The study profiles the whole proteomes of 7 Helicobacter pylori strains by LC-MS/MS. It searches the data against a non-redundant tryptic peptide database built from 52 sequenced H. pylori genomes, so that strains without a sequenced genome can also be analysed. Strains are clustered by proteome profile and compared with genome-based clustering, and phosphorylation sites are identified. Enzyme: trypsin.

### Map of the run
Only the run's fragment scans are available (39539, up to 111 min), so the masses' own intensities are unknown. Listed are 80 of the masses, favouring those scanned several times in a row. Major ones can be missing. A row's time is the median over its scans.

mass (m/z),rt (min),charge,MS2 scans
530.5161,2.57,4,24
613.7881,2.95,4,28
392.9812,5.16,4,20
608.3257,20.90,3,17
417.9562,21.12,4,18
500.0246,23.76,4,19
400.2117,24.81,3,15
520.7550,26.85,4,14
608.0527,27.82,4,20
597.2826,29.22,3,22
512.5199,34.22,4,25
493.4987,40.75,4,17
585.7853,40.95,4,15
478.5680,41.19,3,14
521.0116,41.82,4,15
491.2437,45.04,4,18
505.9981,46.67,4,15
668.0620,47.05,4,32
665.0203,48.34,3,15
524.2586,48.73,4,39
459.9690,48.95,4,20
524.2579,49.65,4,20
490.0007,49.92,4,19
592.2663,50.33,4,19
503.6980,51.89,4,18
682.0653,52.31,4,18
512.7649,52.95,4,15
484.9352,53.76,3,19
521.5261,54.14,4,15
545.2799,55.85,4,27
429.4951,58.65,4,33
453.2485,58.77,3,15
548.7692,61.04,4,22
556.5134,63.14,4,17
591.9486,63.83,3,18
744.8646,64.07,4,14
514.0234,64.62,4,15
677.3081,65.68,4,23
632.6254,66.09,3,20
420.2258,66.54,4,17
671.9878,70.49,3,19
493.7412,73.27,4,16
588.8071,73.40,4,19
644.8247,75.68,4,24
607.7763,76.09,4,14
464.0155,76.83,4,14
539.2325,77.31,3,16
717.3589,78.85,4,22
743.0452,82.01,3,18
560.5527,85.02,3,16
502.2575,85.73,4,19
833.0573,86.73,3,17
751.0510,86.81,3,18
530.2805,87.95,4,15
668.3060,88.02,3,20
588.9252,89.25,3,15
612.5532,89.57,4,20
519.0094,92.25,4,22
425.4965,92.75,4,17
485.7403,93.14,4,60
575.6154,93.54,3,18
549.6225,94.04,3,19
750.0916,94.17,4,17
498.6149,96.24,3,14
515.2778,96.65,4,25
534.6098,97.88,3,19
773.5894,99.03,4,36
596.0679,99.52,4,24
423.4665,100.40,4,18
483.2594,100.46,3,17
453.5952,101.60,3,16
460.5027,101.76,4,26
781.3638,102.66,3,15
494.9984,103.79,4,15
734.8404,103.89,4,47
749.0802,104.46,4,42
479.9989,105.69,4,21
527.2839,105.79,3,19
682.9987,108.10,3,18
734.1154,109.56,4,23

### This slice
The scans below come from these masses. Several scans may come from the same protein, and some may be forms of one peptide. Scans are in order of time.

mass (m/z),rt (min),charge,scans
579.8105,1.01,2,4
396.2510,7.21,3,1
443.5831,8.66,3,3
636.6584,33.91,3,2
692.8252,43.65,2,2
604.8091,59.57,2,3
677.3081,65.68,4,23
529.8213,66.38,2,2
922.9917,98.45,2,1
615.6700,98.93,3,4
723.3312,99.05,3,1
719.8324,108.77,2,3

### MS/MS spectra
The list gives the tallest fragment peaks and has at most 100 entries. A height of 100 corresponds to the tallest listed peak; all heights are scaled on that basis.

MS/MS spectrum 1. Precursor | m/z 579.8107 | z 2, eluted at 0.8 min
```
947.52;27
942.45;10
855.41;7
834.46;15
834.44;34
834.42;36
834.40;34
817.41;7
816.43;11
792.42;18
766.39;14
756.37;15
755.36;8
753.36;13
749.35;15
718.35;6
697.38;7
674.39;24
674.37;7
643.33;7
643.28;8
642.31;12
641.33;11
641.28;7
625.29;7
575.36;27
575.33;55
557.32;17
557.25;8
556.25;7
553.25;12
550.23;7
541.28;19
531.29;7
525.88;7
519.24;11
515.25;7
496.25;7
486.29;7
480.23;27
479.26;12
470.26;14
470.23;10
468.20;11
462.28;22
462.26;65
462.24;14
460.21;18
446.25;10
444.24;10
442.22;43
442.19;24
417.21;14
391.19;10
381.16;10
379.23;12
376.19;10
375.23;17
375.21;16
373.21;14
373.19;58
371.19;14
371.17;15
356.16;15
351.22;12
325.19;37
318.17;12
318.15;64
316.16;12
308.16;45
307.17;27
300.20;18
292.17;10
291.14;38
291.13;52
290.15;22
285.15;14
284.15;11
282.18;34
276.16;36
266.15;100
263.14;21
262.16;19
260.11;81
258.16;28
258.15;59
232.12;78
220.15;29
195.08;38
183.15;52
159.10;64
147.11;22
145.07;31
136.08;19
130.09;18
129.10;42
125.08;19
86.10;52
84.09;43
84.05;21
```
Best match: NPIC[Carbamidomethyl]VISVEK
Posterior probability: 0.99
Protein: Menaquinone biosynthesis decarboxylase (HGK51_05000, A0ABD7CCS2) (or a close relative)
Assigned peaks: 147.11: y1, 276.16: y2, 375.23: y3, 462.26: y4, 575.33: y5, 674.39: y6, 834.44: y7, 947.52: y8, 325.19: b3, 697.38: b6, 129.10: y1-H2O, 130.09: y1-NH3, 258.15: y2-H2O, 444.24: y4-H2O, 557.32: y5-H2O, 816.43: y7-H2O, 817.41: y7-NH3, 195.08: b2-NH3, 307.17: b3-H2O, 308.16: b3-NH3, 468.20: b4-NH3, 766.39: b7-H2O, 316.16: int SVE, 373.19: int IC[Carbamidomethyl]V

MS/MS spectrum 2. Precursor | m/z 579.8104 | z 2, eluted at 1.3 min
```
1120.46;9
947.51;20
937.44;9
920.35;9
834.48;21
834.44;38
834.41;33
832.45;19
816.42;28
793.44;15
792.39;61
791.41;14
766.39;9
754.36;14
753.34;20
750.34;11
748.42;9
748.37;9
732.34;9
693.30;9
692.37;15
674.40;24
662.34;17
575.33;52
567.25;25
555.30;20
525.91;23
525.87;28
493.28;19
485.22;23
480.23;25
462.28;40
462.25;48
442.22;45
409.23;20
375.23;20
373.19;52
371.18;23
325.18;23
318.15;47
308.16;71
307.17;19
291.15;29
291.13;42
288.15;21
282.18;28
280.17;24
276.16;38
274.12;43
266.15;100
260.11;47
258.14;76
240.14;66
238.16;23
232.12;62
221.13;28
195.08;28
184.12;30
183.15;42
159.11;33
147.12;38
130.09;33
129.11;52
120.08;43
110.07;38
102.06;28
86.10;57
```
The same precursor as scan 1. Shared peaks include scan 1's b3, y2, y3, y4, y5, y6, y7 and y8.
Best match: NPIC[Carbamidomethyl]VISVEK
Posterior probability: 0.99
Protein: Menaquinone biosynthesis decarboxylase (HGK51_05000, A0ABD7CCS2) (or a close relative)
Assigned peaks: 276.16: y2, 375.23: y3, 462.25: y4, 575.33: y5, 674.40: y6, 834.44: y7, 947.51: y8, 325.18: b3, 485.22: b4, 130.09: y1-NH3, 258.14: y2-H2O, 816.42: y7-H2O, 195.08: b2-NH3, 307.17: b3-H2O, 308.16: b3-NH3, 567.25: b5-NH3, 766.39: b7-H2O, 371.18: int PIC[Carbamidomethyl], 373.19: int IC[Carbamidomethyl]V

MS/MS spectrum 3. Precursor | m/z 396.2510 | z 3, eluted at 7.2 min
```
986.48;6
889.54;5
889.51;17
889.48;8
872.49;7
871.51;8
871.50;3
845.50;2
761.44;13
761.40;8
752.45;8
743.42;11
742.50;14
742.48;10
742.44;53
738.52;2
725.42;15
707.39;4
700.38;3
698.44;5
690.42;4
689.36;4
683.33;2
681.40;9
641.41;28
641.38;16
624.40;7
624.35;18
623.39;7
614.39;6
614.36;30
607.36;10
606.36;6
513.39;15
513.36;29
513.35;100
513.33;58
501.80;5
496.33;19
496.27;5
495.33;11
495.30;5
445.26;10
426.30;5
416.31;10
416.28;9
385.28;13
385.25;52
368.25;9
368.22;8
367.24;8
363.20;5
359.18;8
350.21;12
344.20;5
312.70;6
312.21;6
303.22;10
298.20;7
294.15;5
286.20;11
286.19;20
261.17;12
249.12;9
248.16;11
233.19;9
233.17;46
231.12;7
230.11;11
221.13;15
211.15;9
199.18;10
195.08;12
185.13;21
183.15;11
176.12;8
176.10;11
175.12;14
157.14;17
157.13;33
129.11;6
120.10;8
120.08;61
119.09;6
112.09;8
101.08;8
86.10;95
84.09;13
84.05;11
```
Best match: ALLFTQPIRK
Posterior probability: 0.99
Protein: Menaquinone biosynthesis decarboxylase (HGK51_05000, A0ABD7CCS2) (or a close relative)
Assigned peaks: 303.22: y2, 416.31: y3, 513.35: y4, 641.41: y5, 742.44: y6, 889.51: y7, 501.80: y8++, 185.13: b2, 298.20: b3, 445.26: b4, 286.19: y2-NH3, 495.33: y4-H2O, 496.33: y4-NH3, 624.40: y5-NH3, 312.70: y5-NH3++, 725.42: y6-NH3, 871.51: y7-H2O, 872.49: y7-NH3, 157.13: a2, 367.24: int PIR, 495.30: int QPIR

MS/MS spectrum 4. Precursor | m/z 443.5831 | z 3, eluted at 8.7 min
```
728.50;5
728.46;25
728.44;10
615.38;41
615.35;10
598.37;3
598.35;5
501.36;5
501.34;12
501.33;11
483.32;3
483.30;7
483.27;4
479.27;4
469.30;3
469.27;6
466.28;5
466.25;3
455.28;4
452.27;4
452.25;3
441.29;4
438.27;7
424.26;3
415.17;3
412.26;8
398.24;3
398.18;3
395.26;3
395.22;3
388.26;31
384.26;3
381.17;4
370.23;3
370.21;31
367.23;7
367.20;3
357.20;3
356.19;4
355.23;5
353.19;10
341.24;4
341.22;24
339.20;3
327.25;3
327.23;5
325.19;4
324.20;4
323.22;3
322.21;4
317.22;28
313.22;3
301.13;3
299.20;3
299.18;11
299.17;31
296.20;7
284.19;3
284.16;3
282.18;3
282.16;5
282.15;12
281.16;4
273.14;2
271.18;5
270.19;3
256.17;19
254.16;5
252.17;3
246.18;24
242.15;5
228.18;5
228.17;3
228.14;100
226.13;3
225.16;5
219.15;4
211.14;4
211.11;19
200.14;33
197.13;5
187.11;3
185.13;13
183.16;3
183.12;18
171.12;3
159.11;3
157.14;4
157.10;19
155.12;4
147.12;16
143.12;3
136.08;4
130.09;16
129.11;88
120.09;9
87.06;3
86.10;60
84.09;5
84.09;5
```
Best match: unknown
Some peaks fit a peptide that may have been co-isolated: GVLNIAAVK, charge 2, m/z 442.78; its peaks: 147.12: y1, 246.18: y2, 317.22: y3, 388.26: y4, 501.34: y5, 615.38: y6, 728.46: y7

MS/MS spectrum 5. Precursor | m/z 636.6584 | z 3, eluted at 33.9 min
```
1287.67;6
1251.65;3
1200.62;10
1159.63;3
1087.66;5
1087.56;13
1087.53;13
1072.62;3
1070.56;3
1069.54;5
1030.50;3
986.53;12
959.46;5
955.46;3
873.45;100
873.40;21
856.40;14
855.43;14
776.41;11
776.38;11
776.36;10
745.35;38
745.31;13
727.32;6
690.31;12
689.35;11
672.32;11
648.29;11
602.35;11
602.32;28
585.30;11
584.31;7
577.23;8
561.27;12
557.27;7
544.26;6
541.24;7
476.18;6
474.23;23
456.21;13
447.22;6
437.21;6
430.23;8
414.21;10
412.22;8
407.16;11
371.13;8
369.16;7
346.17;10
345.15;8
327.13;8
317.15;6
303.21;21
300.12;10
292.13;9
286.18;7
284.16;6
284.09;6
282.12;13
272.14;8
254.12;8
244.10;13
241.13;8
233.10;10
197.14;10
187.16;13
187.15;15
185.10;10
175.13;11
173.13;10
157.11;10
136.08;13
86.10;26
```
Best match: LTDGAYSLTIPSSPSDRK
Posterior probability: 0.99
Protein: Uncharacterized protein (DB721_06930, A0A7Z6SQT8)
Assigned peaks: 303.21: y2, 602.32: y5, 689.35: y6, 776.38: y7, 873.45: y8, 437.21: y8++, 986.53: y9, 1087.56: y10, 1200.62: y11, 1287.67: y12, 286.18: y2-NH3, 584.31: y5-H2O, 585.30: y5-NH3, 672.32: y6-NH3, 855.43: y8-H2O, 856.40: y8-NH3, 1069.54: y10-H2O, 1070.56: y10-NH3, 197.14: b2-H2O, 369.16: b4-H2O, 690.31: b7-H2O, 187.15: a2, 292.13: int GAY, 407.16: int DGAY, 456.21: int PSSPS

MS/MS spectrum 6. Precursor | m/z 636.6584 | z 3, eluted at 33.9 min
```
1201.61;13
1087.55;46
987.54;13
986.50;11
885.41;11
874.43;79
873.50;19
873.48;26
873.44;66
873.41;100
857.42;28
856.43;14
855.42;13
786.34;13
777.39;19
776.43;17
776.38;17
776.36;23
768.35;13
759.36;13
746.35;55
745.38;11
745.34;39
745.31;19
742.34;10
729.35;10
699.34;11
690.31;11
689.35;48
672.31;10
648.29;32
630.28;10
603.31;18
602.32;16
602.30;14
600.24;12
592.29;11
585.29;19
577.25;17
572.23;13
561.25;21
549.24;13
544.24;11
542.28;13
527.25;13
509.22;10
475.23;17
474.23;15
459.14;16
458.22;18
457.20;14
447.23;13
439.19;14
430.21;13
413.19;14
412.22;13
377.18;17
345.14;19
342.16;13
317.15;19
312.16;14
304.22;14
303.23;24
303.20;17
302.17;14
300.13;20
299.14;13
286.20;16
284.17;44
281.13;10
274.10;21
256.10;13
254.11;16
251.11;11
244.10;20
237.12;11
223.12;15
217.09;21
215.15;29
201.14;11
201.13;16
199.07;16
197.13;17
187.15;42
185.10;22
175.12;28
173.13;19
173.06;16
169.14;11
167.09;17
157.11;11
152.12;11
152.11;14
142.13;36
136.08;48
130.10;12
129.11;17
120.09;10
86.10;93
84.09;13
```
The same precursor as scan 5 and at about the same time. Recurring here: scan 5's y5, y6, y7, y8 and y10.
Best match: LTDGAYSLTIPSSPSDRK
Posterior probability: 0.99
Protein: Uncharacterized protein (DB721_06930, A0A7Z6SQT8)
Assigned peaks: 303.20: y2, 152.11: y2++, 602.32: y5, 689.35: y6, 776.38: y7, 873.44: y8, 986.50: y9, 1087.55: y10, 215.15: b2, 458.22: b5, 585.29: y5-NH3, 672.31: y6-NH3, 759.36: y7-NH3, 855.42: y8-H2O, 856.43: y8-NH3, 197.13: b2-H2O, 312.16: b3-H2O, 690.31: b7-H2O, 1201.61: b12-H2O, 187.15: a2, 302.17: a3, 274.10: int TDG, 345.14: int TDGA, 136.08: Y immonium

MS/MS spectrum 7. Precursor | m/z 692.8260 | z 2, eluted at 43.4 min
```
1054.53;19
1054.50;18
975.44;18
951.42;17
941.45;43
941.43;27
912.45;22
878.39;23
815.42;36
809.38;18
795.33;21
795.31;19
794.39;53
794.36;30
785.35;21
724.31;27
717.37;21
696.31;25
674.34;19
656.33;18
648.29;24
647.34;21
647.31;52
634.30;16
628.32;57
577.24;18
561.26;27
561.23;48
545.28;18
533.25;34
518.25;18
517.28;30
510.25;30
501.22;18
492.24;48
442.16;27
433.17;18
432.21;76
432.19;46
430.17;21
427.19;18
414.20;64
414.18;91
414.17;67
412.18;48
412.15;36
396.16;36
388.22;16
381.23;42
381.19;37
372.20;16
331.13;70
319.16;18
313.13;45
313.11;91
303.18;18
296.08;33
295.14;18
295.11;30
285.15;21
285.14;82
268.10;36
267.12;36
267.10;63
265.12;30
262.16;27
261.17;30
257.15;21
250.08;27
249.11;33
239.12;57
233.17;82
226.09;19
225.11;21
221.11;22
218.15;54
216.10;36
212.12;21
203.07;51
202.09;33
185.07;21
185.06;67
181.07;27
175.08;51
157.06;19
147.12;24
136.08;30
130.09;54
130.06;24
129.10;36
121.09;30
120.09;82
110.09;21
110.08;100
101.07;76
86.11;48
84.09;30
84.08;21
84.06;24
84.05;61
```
Best match: DSQLFFHEYAK
Posterior probability: 0.99
Protein: Menaquinone biosynthesis decarboxylase (HGK51_05000, A0ABD7CCS2) (or a close relative)
Assigned peaks: 147.12: y1, 218.15: y2, 381.23: y3, 510.25: y4, 647.31: y5, 794.39: y6, 941.45: y7, 1054.53: y8, 203.07: b2, 331.13: b3, 129.10: y1-H2O, 130.09: y1-NH3, 492.24: y4-H2O, 185.06: b2-H2O, 313.11: b3-H2O, 427.19: b4-NH3, 175.08: a2, 396.16: int FHE-H2O, 414.18: int FHE, 430.17: int HEY, 432.21: int FFH, 501.22: int HEYA, 577.24: int FHEY, 84.08: K-NH3 immonium, 101.07: Q immonium

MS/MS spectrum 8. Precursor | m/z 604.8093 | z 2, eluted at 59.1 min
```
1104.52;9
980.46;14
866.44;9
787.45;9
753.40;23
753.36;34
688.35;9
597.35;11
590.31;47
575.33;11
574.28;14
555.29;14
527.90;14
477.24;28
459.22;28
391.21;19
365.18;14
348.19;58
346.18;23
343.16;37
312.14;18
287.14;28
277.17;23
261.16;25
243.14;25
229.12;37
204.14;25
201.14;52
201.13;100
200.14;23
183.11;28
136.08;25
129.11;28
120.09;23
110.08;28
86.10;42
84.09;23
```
Best match: DLNLYLESGGK
Posterior probability: 0.99
Protein: Uncharacterized protein (DB721_06930, A0A7Z6SQT8)
Assigned peaks: 204.14: y2, 261.16: y3, 348.19: y4, 477.24: y5, 590.31: y6, 753.36: y7, 866.44: y8, 229.12: b2, 343.16: b3, 459.22: y5-H2O, 287.14: y6-NH3++, 201.13: a2, 391.21: int NLY

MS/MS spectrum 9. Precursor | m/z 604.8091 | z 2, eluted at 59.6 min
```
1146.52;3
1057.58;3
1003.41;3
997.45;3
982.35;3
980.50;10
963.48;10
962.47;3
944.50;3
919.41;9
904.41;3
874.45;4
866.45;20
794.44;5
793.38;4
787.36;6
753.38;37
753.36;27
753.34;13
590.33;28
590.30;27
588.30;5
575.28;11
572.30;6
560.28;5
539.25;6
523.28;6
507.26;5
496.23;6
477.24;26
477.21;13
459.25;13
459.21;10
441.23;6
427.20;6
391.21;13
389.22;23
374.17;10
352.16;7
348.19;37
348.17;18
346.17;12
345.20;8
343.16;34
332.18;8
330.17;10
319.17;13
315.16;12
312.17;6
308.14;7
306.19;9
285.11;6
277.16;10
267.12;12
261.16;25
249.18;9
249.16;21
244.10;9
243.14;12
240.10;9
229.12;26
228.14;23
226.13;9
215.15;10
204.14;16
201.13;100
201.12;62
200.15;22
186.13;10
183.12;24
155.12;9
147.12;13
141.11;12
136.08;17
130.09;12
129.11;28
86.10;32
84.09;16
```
Same precursor as scan 8. The peaks in common include that scan's b2, b3, y2, y3, y4, y5, y6 and y8.
Best match: DLNLYLESGGK
Posterior probability: 0.99
Protein: Uncharacterized protein (DB721_06930, A0A7Z6SQT8)
Assigned peaks: 147.12: y1, 204.14: y2, 261.16: y3, 348.19: y4, 477.24: y5, 590.30: y6, 753.38: y7, 866.45: y8, 980.50: y9, 229.12: b2, 343.16: b3, 243.14: y3-H2O, 330.17: y4-H2O, 459.21: y5-H2O, 572.30: y6-H2O, 962.47: y9-H2O, 963.48: y9-NH3, 201.12: a2, 315.16: a3, 391.21: int NLY, 136.08: Y immonium

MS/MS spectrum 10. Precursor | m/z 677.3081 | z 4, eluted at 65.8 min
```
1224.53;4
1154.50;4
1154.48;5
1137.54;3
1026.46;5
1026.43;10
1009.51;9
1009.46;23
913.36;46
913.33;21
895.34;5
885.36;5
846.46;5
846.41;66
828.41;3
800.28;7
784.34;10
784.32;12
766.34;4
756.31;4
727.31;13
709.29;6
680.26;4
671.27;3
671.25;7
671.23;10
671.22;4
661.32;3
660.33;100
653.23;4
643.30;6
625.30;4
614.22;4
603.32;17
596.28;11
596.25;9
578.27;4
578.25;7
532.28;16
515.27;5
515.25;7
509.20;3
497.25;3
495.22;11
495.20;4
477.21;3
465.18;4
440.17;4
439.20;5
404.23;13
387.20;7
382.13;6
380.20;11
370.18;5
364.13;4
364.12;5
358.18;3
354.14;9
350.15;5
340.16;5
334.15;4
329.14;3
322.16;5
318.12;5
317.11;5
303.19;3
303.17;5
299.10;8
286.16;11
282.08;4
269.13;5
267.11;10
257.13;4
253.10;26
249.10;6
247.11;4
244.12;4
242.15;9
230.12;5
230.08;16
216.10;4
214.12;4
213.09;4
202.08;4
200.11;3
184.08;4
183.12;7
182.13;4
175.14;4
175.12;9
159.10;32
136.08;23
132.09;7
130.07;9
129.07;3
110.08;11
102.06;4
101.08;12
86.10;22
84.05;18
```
Best match: unknown

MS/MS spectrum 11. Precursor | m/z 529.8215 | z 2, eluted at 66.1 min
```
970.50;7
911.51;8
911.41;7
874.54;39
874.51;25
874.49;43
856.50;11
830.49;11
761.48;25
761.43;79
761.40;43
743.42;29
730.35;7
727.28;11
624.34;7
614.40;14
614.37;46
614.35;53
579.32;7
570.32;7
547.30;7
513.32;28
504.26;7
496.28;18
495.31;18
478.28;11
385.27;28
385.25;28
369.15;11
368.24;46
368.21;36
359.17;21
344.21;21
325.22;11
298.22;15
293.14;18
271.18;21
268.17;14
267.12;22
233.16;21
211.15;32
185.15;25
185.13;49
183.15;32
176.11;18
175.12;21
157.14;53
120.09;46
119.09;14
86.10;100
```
Compared with scan 3, the neutral mass is about 128.10 Da lighter. The peaks in common include that scan's b2. Moved by the same mass: that scan's y2 to 175.12 (y1 here), y4 to 385.25 (y3 here), y5 to 513.32 (y4 here).
Best match: ALLFTQPIR
Posterior probability: 0.99
Protein: Menaquinone biosynthesis decarboxylase (HGK51_05000, A0ABD7CCS2) (or a close relative)
Assigned peaks: 175.12: y1, 385.25: y3, 513.32: y4, 614.37: y5, 761.43: y6, 874.51: y7, 185.13: b2, 298.22: b3, 271.18: y2-NH3, 368.24: y3-NH3, 495.31: y4-H2O, 496.28: y4-NH3, 743.42: y6-H2O, 856.50: y7-H2O

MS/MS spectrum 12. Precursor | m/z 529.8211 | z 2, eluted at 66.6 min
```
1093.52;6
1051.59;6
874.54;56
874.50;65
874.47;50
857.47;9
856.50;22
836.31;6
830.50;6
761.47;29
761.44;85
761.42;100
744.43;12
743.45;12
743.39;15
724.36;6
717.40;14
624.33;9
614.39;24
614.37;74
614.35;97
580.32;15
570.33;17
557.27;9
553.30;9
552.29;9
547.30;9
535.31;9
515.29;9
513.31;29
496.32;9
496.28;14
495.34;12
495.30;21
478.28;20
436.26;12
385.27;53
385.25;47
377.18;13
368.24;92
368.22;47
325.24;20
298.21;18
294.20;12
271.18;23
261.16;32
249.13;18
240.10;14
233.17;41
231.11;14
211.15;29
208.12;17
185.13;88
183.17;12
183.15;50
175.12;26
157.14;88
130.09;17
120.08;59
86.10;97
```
The same precursor as scan 11. The peaks in common include that scan's b2, y3, y4, y5, y6 and y7.
Best match: ALLFTQPIR
Posterior probability: 0.99
Protein: Menaquinone biosynthesis decarboxylase (HGK51_05000, A0ABD7CCS2) (or a close relative)
Assigned peaks: 385.25: y3, 513.31: y4, 614.37: y5, 761.42: y6, 874.50: y7, 185.13: b2, 298.21: b3, 271.18: y2-NH3, 368.24: y3-NH3, 495.30: y4-H2O, 496.28: y4-NH3, 743.39: y6-H2O, 856.50: y7-H2O, 857.47: y7-NH3, 157.14: a2

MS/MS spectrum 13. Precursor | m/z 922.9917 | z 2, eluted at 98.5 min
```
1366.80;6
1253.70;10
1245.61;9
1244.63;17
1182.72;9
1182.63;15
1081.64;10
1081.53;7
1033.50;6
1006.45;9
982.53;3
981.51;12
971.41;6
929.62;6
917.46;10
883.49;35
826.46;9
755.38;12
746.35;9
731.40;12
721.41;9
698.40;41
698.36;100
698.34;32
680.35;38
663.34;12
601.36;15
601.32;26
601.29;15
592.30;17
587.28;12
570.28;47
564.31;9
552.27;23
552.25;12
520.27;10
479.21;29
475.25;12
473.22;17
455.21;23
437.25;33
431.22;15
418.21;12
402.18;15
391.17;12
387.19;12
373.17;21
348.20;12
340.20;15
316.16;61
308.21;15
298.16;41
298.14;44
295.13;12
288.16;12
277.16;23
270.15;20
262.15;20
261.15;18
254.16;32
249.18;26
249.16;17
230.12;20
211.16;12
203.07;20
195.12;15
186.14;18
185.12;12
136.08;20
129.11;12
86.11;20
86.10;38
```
Best match: DSIYLATVVGKPPLEDK
Posterior probability: 0.99
Protein: Menaquinone biosynthesis decarboxylase (HGK51_05000, A0ABD7CCS2) (or a close relative)
Assigned peaks: 262.15: y2, 391.17: y3, 601.32: y5, 698.36: y6, 826.46: y7, 883.49: y8, 982.53: y9, 1081.64: y10, 1182.63: y11, 1253.70: y12, 1366.80: y13, 203.07: b2, 316.16: b3, 479.21: b4, 592.30: b5, 663.34: b6, 373.17: y3-H2O, 680.35: y6-H2O, 298.14: b3-H2O, 746.35: b7-H2O, 288.16: a3, 564.31: a5, 348.20: int YLA, 437.25: int PPLE, 455.21: int PLED, 552.27: int PPLED

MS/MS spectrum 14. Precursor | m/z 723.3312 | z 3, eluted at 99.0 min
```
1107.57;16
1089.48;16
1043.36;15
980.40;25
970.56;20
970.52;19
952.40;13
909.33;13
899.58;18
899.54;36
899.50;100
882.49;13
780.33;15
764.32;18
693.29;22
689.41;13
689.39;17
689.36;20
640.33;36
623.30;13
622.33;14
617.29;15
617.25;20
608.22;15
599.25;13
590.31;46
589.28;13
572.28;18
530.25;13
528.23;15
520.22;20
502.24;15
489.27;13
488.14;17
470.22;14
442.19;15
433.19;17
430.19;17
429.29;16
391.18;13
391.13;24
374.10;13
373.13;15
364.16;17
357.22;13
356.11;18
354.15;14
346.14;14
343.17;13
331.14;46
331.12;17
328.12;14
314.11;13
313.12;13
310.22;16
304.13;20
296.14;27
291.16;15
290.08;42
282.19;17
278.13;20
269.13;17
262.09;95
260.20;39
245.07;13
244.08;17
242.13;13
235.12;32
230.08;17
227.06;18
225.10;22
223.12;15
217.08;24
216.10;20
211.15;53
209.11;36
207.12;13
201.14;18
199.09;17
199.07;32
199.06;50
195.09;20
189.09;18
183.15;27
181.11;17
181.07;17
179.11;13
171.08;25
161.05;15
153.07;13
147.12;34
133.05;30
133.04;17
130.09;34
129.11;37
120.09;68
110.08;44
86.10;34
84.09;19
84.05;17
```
Best match: C[Carbamidomethyl]ETDFSSFSHAPLVTNDLK
Posterior probability: 0.90
Protein: 4-hydroxy-tetrahydrodipicolinate reductase (dapB, A0AAE7DUN9)
Assigned peaks: 147.12: y1, 260.20: y2, 489.27: y4, 590.31: y5, 689.39: y6, 899.50: y8, 970.56: y9, 290.08: b2, 391.13: b3, 357.22: y3-H2O, 179.11: y3-H2O++, 882.49: y8-NH3, 373.13: b3-H2O, 488.14: b4-H2O, 1043.36: b9-H2O, 133.04: a1, 262.09: a2, 296.14: int SHA, 310.22: int PLV, 343.17: int NDL, 346.14: int TDF-H2O, 364.16: int TDF, 430.19: int VTND, 640.33: int PLVTND

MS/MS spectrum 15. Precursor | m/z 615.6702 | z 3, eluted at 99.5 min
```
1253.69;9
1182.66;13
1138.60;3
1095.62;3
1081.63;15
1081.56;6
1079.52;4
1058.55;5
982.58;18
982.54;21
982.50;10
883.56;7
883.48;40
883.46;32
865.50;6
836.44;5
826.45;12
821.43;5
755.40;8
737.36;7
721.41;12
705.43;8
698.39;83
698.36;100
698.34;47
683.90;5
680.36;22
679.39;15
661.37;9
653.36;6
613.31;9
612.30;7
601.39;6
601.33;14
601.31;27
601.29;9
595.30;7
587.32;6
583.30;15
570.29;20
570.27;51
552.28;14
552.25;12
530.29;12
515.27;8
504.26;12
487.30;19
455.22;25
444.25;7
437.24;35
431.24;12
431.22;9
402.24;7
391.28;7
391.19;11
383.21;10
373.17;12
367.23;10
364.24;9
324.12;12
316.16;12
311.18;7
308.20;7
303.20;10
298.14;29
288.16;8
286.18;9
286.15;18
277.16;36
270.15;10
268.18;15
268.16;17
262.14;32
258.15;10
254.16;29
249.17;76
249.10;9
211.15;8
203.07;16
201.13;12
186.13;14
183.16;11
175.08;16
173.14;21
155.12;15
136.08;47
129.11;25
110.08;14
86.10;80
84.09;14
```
The same neutral mass as scan 13, in a different charge state. Recurring here: scan 13's y5, y6, y7, y8, y9, y10, y11 and y12.
Best match: DSIYLATVVGKPPLEDK
Posterior probability: 0.99
Protein: Menaquinone biosynthesis decarboxylase (HGK51_05000, A0ABD7CCS2) (or a close relative)
Assigned peaks: 262.14: y2, 391.19: y3, 504.26: y4, 601.33: y5, 698.36: y6, 826.45: y7, 883.48: y8, 982.54: y9, 1081.63: y10, 1182.66: y11, 1253.69: y12, 683.90: y13++, 865.50: y16++, 203.07: b2, 316.16: b3, 373.17: y3-H2O, 583.30: y5-H2O, 680.36: y6-H2O, 298.14: b3-H2O, 288.16: a3, 437.24: int PPLE

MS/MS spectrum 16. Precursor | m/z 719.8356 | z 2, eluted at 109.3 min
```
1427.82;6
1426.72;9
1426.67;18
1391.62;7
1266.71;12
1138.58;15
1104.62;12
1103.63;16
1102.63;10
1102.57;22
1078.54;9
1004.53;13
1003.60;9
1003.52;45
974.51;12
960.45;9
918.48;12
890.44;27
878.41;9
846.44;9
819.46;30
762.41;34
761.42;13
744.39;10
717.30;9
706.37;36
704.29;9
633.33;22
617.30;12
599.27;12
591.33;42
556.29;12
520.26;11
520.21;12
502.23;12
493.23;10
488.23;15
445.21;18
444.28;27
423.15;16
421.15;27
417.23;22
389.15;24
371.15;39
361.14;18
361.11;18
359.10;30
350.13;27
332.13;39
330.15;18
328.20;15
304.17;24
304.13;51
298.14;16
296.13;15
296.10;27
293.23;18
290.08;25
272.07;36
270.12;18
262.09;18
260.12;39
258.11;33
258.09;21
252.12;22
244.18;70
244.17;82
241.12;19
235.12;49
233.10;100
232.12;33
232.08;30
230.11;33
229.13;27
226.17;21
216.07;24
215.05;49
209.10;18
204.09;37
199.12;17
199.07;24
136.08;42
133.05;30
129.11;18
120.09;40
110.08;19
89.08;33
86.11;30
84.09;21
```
Best match: AC[Carbamidomethyl]EC[Carbamidomethyl]VIDFSLPK
Posterior probability: 0.90
Protein: 4-hydroxy-tetrahydrodipicolinate reductase (dapB, A0AAE7DUN9)
Assigned peaks: 244.17: y2, 444.28: y4, 591.33: y5, 706.37: y6, 819.46: y7, 1078.54: y9, 232.08: b2, 361.11: b3

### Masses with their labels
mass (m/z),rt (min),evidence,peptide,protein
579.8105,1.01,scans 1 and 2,NPIC[Carbamidomethyl]VISVEK,Menaquinone biosynthesis decarboxylase (A0ABD7CCS2) (or a close relative)
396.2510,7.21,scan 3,ALLFTQPIRK,Menaquinone biosynthesis decarboxylase (A0ABD7CCS2) (or a close relative)
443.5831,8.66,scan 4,unknown,-
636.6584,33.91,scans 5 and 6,LTDGAYSLTIPSSPSDRK,Uncharacterized protein (A0A7Z6SQT8)
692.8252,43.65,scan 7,DSQLFFHEYAK,Menaquinone biosynthesis decarboxylase (A0ABD7CCS2) (or a close relative)
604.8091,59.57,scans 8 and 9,DLNLYLESGGK,Uncharacterized protein (A0A7Z6SQT8)
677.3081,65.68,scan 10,unknown,-
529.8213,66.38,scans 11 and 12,ALLFTQPIR,Menaquinone biosynthesis decarboxylase (A0ABD7CCS2) (or a close relative)
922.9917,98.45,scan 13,DSIYLATVVGKPPLEDK,Menaquinone biosynthesis decarboxylase (A0ABD7CCS2) (or a close relative)
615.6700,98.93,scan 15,DSIYLATVVGKPPLEDK,Menaquinone biosynthesis decarboxylase (A0ABD7CCS2) (or a close relative)
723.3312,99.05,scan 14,C[Carbamidomethyl]ETDFSSFSHAPLVTNDLK,dapB
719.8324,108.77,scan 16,AC[Carbamidomethyl]EC[Carbamidomethyl]VIDFSLPK,dapB

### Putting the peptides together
- Scans 1, 2, 3, 7, 11, 12, 13 and 15: 5 peptides of Menaquinone biosynthesis decarboxylase (HGK51_05000, A0ABD7CCS2). These scans cover residues 43-52, 195-205, 309-325 and 488-497 of its 616 residues. Each could also come from a close relative.
- Scans 5, 6, 8 and 9: 2 peptides of Uncharacterized protein (DB721_06930, A0A7Z6SQT8). These scans cover residues 25-35 and 39-56 of its 83 residues.
- Scans 14 and 16: 2 peptides of 4-hydroxy-tetrahydrodipicolinate reductase (dapB, A0AAE7DUN9). These scans cover residues 38-56 and 61-72 of its 254 residues.